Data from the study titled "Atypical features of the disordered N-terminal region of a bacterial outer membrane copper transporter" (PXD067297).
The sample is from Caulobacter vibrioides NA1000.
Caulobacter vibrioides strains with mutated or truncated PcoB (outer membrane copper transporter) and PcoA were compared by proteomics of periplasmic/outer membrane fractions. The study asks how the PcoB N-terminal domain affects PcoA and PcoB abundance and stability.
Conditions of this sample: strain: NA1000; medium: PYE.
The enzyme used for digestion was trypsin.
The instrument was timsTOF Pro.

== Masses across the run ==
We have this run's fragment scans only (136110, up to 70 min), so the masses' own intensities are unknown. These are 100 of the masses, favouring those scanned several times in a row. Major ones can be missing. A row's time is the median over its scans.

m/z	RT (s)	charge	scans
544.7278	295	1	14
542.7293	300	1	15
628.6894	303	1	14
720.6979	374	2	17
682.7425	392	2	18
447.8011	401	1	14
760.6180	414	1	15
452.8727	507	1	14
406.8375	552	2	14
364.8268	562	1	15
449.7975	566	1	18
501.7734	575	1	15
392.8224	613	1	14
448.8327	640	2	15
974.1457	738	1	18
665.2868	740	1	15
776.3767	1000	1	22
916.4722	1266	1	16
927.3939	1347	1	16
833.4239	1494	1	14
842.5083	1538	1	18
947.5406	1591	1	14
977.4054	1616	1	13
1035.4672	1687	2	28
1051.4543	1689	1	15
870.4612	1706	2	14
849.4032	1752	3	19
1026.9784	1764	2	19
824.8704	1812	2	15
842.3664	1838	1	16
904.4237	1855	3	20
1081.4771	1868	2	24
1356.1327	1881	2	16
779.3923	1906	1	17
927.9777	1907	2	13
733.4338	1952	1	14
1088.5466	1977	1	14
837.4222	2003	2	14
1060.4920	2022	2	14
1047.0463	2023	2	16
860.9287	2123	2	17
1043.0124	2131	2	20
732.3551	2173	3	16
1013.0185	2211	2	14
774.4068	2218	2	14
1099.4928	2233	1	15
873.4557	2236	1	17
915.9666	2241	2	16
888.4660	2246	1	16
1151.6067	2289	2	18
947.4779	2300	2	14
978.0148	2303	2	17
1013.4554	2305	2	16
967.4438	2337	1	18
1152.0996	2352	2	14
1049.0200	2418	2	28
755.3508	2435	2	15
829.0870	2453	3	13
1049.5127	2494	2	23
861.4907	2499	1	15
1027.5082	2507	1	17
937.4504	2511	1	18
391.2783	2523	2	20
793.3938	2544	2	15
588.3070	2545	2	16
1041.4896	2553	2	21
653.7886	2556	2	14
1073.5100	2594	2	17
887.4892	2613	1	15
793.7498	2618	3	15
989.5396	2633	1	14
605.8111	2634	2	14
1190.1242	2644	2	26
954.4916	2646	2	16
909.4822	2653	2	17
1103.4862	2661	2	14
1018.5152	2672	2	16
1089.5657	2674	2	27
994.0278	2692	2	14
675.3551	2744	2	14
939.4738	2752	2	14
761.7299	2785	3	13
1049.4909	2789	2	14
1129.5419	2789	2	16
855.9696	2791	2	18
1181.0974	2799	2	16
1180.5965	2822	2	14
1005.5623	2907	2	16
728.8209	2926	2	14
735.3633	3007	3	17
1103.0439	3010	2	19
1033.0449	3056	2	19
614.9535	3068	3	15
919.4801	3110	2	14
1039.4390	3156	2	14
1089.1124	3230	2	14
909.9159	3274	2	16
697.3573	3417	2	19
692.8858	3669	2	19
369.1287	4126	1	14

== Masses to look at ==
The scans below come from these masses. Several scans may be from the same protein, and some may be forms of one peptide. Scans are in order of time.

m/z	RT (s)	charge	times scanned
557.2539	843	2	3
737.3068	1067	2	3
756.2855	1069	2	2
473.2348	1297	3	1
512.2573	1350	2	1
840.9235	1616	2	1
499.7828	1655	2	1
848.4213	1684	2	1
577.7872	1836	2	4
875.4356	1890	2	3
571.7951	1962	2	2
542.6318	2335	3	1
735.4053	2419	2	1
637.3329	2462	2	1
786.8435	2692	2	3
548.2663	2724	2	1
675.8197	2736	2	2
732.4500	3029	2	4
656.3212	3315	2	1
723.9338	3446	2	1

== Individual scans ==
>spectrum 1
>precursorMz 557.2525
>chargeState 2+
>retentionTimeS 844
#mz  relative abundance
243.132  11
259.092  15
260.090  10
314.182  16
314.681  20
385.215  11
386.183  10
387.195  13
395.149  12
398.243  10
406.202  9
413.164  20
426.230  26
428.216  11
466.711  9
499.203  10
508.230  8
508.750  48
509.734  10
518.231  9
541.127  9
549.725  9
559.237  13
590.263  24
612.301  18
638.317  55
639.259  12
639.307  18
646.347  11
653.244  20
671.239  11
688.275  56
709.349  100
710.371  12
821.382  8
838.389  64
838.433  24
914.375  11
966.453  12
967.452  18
Annotation: 259.09 y2-NH3, 413.16 EPDA internal, 426.23 b4, 638.32 b6, 639.26 PEPDAE internal, 671.24 y6-NH3, 688.28 y6, 709.35 b7, 821.38 b8-NH3, 838.39 b8, 914.38 y8, 966.45 b9
Putative peptide: KAPEPDAEQE
Estimated probability: 0.99

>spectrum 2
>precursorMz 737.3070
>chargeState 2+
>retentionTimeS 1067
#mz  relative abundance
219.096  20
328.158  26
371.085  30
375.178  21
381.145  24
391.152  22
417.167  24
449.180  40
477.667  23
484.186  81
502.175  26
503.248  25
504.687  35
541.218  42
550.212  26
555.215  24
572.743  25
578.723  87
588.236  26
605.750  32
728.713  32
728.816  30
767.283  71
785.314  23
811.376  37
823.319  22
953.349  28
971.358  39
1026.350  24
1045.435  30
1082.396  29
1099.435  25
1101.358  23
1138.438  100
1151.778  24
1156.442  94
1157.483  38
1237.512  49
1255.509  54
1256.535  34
Annotation: 219.10 y2, 484.19 b6-H2O, 503.25 y5, 767.28 b9-H2O, 785.31 b9, 953.35 b11-H2O, 971.36 b11, 1082.40 b12-NH3, 1099.44 b12, 1138.44 b13-H2O, 1156.44 b13, 1157.48 y12, 1237.51 b14-H2O, 1255.51 b14
Putative peptide: SGDGQGPGEDAQGVAE
Estimated probability: 0.90

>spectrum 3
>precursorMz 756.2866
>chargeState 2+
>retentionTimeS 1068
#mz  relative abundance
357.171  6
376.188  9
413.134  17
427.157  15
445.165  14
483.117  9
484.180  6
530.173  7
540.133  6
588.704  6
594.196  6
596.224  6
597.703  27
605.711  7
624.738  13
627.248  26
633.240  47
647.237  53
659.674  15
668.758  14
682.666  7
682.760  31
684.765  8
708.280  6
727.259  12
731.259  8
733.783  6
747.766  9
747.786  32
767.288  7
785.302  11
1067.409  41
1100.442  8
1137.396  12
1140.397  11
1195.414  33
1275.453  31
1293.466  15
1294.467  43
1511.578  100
Annotation: 357.17 y4-H2O, 427.16 b5-H2O, 445.17 b5, 484.18 b6-H2O, 727.26 y7, 747.77 precursor-NH3(2+), 767.29 b9-H2O, 785.30 b9, 1067.41 y11, 1275.45 b14-H2O, 1293.47 b14
Putative peptide: SGDGQGPGEDAQGVAE, carrying a potassium ion in place of a proton (+37.956 Da) at an undetermined site
Estimated probability: 0.40

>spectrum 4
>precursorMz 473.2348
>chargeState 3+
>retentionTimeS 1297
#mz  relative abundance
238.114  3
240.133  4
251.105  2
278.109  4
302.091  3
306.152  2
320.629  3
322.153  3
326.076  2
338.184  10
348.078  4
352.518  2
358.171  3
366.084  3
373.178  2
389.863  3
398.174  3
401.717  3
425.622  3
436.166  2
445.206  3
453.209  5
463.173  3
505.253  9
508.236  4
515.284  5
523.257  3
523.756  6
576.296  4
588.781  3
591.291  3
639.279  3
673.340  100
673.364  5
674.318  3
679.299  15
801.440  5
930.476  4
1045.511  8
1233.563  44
Annotation: 373.18 b7(2+), 505.25 y4, 523.26 y9(2+), 576.30 y5, 588.78 y10(2+), 673.34 y6, 801.44 y7, 930.48 y8, 1045.51 y9, 1233.56 y11
Putative peptide: AIGMDEKPAQAMR
Estimated probability: 0.99

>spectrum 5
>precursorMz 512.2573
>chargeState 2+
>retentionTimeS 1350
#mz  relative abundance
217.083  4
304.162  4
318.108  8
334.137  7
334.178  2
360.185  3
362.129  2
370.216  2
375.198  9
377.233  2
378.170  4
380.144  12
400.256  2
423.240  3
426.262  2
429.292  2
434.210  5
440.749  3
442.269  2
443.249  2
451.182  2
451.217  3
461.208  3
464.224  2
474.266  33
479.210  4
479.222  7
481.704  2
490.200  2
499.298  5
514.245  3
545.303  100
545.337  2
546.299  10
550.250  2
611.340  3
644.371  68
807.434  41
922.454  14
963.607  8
Annotation: 217.08 b2, 304.16 y2, 334.18 YVA internal, 375.20 y3, 380.14 b3, 451.22 a4, 474.27 y4, 479.21 b4, 545.30 y5, 550.25 b5, 644.37 y6, 807.43 y7, 922.45 y8
Putative peptide: TDYVAVAER
Estimated probability: 0.99

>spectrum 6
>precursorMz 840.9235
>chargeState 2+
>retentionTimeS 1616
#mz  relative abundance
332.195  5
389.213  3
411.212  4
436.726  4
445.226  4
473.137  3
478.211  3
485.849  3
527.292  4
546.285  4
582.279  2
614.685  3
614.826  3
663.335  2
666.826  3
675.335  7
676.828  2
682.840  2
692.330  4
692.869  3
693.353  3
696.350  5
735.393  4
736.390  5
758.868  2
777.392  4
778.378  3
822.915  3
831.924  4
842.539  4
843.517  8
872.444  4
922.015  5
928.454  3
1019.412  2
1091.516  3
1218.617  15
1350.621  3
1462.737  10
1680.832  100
Annotation: 332.20 b3, 436.73 y8(2+), 445.23 b4-H2O, 527.29 y5, 666.83 y13-NH3(2+), 675.34 y13(2+), 735.39 y7, 758.87 b15-H2O(2+), 831.92 precursor-H2O(2+), 872.44 y8, 928.45 b9-H2O, 1218.62 y12, 1462.74 y14, 1680.83 precursor
Putative peptide: FAIMGAAFHHAVHGSK
Estimated probability: 0.90

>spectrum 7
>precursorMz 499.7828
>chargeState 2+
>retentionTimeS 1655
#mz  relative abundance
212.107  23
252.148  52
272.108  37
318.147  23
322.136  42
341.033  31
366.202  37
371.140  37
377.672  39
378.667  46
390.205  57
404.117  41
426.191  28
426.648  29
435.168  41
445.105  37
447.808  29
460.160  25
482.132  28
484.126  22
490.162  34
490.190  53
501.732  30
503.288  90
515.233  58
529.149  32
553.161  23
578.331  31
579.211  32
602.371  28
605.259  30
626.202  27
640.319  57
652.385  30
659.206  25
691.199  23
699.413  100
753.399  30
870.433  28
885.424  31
Annotation: 252.15 y5(2+), 390.21 y4, 503.29 y5, 602.37 y6, 699.41 y7, 753.40 b8
Putative peptide: GLEPVLSGAR
Estimated probability: 0.98

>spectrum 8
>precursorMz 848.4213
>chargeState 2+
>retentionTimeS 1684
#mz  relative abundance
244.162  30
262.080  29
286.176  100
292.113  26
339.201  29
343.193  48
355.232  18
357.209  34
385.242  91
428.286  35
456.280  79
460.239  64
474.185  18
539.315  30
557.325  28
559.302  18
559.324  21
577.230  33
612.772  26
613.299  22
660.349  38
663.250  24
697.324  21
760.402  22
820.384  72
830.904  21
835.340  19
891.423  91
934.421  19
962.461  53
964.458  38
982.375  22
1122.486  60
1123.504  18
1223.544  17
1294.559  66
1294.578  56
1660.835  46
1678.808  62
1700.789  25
Annotation: nothing assigned
Putative peptide: no reliable match

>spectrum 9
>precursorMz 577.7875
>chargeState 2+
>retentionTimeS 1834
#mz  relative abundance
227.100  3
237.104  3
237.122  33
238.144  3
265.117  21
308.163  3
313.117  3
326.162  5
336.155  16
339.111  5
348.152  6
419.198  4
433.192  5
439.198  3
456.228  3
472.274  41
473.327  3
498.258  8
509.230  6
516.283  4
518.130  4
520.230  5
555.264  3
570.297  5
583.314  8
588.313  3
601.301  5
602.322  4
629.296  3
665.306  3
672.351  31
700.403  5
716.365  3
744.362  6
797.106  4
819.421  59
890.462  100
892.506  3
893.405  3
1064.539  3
Annotation: 227.10 EP internal, 237.12 a2, 265.12 b2, 308.16 a3, 336.16 b3, 348.15 FAE internal, 472.27 y4, 672.35 y6, 819.42 y7, 890.46 y8
Putative peptide: TYAFAEPDIK
Estimated probability: 0.90

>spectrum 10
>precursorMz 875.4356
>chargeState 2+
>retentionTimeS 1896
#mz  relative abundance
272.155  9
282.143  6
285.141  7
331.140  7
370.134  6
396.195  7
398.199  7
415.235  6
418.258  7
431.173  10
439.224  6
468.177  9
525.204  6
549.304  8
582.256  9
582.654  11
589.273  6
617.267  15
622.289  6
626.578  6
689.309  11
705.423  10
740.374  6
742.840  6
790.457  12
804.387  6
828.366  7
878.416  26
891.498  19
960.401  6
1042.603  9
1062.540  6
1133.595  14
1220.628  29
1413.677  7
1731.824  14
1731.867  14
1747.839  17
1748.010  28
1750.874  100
Annotation: 418.26 y4, 431.17 b4, 549.30 y5, 589.27 a6, 617.27 b6, 740.37 y15(2+), 790.46 y8, 891.50 y9, 1062.54 y11, 1133.60 y12, 1220.63 y13
Putative peptide: AQAC(cam)VSAGNTGALMAISK
Estimated probability: 0.99

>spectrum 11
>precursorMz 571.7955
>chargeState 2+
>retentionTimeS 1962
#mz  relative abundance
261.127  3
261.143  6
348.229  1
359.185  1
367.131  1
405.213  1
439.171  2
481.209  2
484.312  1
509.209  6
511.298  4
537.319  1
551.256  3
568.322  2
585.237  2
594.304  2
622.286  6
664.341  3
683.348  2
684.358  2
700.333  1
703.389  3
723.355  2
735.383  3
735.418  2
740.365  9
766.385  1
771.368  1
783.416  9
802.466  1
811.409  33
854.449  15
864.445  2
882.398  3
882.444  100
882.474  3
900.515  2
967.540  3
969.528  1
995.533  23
Annotation: 261.14 y2, 511.30 b4, 568.32 b5, 683.35 b6, 740.37 b7, 783.42 a8, 811.41 b8, 854.45 a9, 864.45 b9-H2O, 882.44 b9, 995.53 b10
Putative peptide: FLLHGDGAAIE
Estimated probability: 0.99

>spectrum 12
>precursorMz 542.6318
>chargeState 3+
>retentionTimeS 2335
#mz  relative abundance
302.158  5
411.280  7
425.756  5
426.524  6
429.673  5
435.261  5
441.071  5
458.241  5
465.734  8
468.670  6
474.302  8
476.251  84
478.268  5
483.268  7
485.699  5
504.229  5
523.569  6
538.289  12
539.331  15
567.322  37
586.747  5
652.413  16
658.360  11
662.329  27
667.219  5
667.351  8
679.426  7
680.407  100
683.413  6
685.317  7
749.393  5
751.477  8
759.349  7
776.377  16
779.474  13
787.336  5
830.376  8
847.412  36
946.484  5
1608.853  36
Annotation: 425.76 b8(2+), 458.24 y4-H2O, 476.25 y4, 478.27 b4-H2O, 539.33 a5, 567.32 b5, 652.41 a6, 662.33 y5, 680.41 b6, 751.48 a7, 759.35 y6-NH3, 776.38 y6, 779.47 b7, 830.38 y7-NH3, 847.41 y7, 946.48 y8
Putative peptide: LERPAIVANWPTMK
Estimated probability: 0.90

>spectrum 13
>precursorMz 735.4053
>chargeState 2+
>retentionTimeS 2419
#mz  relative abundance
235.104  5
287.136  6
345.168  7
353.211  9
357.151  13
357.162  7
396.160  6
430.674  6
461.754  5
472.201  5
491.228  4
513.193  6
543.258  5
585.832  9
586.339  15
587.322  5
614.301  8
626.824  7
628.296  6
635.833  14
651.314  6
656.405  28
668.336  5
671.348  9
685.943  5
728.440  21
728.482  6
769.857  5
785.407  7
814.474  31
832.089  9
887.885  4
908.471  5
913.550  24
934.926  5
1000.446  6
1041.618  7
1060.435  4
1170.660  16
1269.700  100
Annotation: 357.16 PMQ internal, 543.26 PMQVS internal, 614.30 PMQVSA internal, 656.41 y6, 814.47 y8, 913.55 y9, 1041.62 y10, 1269.70 y12
Putative peptide: VTPMQVSAPIASLR
Estimated probability: 0.90

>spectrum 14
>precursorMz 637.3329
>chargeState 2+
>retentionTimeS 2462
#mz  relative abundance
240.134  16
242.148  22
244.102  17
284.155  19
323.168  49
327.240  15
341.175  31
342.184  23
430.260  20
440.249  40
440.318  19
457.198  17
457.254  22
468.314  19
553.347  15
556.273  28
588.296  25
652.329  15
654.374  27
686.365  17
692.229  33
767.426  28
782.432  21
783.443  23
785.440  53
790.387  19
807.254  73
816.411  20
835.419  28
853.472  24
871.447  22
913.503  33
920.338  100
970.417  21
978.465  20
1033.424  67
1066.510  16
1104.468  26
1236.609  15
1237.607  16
Annotation: 240.13 b3-H2O, 341.18 b4-H2O, 440.25 b5-H2O, 588.30 y6, 686.37 b7, 767.43 b8-H2O, 785.44 b8, 816.41 y8, 913.50 b10
Putative peptide: GVTTVLDVGANVE
Estimated probability: 0.85

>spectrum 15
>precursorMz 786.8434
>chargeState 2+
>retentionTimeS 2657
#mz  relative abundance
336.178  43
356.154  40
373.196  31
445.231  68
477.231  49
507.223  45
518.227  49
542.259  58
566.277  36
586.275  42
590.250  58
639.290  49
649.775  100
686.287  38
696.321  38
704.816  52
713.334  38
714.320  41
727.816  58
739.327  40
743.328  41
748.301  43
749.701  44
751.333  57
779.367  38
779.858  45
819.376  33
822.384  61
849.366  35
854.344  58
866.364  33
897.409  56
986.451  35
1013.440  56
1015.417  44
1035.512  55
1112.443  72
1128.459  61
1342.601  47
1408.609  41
Annotation: 445.23 b4, 507.22 y8(2+), 590.25 b10(2+), 713.33 b12(2+), 751.33 y6, 866.36 y7, 1013.44 y8, 1128.46 y9, 1342.60 y11
Putative peptide: ETTLDFDYHGFVE
Estimated probability: 0.99

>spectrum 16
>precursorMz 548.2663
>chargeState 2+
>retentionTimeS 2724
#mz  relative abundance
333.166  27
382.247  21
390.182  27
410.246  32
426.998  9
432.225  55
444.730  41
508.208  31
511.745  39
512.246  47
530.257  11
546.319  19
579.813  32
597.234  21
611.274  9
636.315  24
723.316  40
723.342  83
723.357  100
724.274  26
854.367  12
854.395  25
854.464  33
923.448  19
Annotation: 390.18 y3, 636.32 y5, 723.34 y6, 854.40 y7
Putative peptide: AGIMSVFYAH
Estimated probability: 0.85

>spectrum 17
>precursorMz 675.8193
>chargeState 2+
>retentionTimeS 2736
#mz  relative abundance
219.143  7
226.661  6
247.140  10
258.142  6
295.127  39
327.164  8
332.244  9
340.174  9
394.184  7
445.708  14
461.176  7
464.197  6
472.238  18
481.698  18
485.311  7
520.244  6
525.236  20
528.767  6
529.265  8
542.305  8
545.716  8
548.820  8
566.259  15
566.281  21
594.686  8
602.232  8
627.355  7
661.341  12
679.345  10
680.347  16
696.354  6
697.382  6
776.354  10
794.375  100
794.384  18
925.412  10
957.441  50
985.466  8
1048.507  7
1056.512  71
Annotation: 258.14 TGV internal, 295.13 y2, 340.17 b7(2+), 520.24 b10-NH3(2+), 528.77 b10(2+), 529.27 b10(2+) 13C, 566.26 b6, 661.34 b7-H2O, 679.35 b7, 776.35 b8-H2O, 794.38 b8, 957.44 b9, 1056.51 b10
Putative peptide: HGNTGVLDYVFE
Estimated probability: 0.75

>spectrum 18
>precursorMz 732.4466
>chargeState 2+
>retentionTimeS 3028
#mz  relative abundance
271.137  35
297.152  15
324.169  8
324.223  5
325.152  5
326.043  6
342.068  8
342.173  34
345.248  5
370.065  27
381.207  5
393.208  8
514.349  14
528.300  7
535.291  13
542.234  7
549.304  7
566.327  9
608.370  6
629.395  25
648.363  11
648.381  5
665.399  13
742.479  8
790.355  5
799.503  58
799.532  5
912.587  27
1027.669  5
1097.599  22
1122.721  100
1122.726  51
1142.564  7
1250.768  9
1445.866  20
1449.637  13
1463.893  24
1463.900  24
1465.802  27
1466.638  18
Annotation: 271.14 b3, 324.17 b4-H2O, 325.15 b4-NH3, 342.17 b4, 345.25 y3, 535.29 b6-NH3, 608.37 PLLGLN internal, 629.40 y6, 648.36 b7-NH3, 665.40 b7, 742.48 y7, 799.50 y8, 912.59 y9, 1122.73 y11, 1250.77 y13, 1463.89 precursor
Putative peptide: VNGAPLLGLNGIVVK
Estimated probability: 0.99

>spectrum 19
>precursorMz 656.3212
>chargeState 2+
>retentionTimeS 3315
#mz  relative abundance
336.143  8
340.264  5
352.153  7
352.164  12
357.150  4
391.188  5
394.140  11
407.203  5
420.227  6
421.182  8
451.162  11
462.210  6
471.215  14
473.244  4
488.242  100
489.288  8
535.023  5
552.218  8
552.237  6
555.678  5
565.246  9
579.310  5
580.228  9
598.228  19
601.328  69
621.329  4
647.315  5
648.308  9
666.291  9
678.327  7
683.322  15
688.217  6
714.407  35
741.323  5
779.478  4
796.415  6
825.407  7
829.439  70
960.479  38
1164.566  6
Annotation: 352.16 b3, 391.19 y3, 394.14 FMD internal, 451.16 GFMD internal, 471.22 y4-NH3, 473.24 MDLI internal, 488.24 y4, 580.23 b5-H2O, 598.23 b5, 601.33 y5, 647.32 precursor-H2O(2+), 714.41 y6, 829.44 y7, 960.48 y8, 1164.57 y10
Putative peptide: FGFMDLIPTDR
Estimated probability: 0.99

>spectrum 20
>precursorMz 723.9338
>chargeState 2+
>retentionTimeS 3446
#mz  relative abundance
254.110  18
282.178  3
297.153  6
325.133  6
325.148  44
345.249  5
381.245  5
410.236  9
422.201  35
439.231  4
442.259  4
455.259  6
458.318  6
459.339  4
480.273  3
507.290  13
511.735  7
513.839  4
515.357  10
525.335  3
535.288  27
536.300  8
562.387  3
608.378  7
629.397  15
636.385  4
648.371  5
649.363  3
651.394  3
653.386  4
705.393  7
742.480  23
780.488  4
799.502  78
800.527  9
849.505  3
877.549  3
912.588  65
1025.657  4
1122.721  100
Relative to scan 18, this peptide measures about 17.03 Da lighter. Recurring here: scan 18's y3, y6, y7, y8, y9 and y11. Moved by the same mass: scan 18's b3 to 254.11, b4 to 325.15, b7 to 648.37.
Annotation: 254.11 b3, 297.15 a4, 325.15 b4, 345.25 y3, 422.20 b5, 507.29 a6, 515.36 y5, 535.29 b6, 608.38 PLLGLN internal, 629.40 y6, 648.37 b7, 705.39 b8, 742.48 y7, 799.50 y8, 912.59 y9, 1025.66 y10, 1122.72 y11
Putative peptide: VN(-nh3)GAPLLGLNGIVVK
Estimated probability: 0.70

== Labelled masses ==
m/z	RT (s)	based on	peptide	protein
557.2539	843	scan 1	KAPEPDAEQE	NlpC/P60 family protein (A0A0H3CC60)
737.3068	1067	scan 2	SGDGQGPGEDAQGVAE	plsX
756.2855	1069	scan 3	SGDGQGPGEDAQGVAE + a potassium ion in place of a proton (+37.956 Da) (site open) (only a guess)	plsX, if the peptide is right
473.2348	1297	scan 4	AIGMDEKPAQAMR	plsX
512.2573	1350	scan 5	TDYVAVAER	NlpC/P60 family protein (A0A0H3CC60)
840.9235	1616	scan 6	FAIMGAAFHHAVHGSK	plsX
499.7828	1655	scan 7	GLEPVLSGAR	mutM
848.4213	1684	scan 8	no label	-
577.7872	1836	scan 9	TYAFAEPDIK	NlpC/P60 family protein (A0A0H3CC60)
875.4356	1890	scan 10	AQAC(cam)VSAGNTGALMAISK	plsX
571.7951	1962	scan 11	FLLHGDGAAIE	plsX
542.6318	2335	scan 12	LERPAIVANWPTMK	plsX
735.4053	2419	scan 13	VTPMQVSAPIASLR	NlpC/P60 family protein (A0A0H3CC60)
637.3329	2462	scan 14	GVTTVLDVGANVE	plsX
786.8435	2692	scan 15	ETTLDFDYHGFVE	plsX
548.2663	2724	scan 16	AGIMSVFYAH	ctpA
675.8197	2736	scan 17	HGNTGVLDYVFE (uncertain)	ctpA, if the peptide is right
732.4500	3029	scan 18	VNGAPLLGLNGIVVK	plsX
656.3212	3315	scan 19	FGFMDLIPTDR	mutM
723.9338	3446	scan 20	VN(-nh3)GAPLLGLNGIVVK (uncertain)	plsX, if the peptide is right

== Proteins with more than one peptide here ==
- Scans 1, 5, 9 and 13: 4 peptides of NlpC/P60 family protein (CCNA_03031, A0A0H3CC60). These scans cover residues 32-55, 108-117 and 162-170 of its 279 residues.
- Scans 2, 4, 6, 10, 11, 12, 14, 15 and 18: 9 peptides of Phosphate acyltransferase (plsX, Q9A8I5). These scans cover residues 37-47, 68-80, 99-116, 125-151, 160-175, 204-216, 286-300 and 345-360 of its 360 residues. Scans 3 and 20 may belong here too.
- Scans 7 and 19: 2 peptides of Formamidopyrimidine-DNA glycosylase (mutM, B8GVY4). These scans cover residues 13-22 and 125-135 of its 287 residues.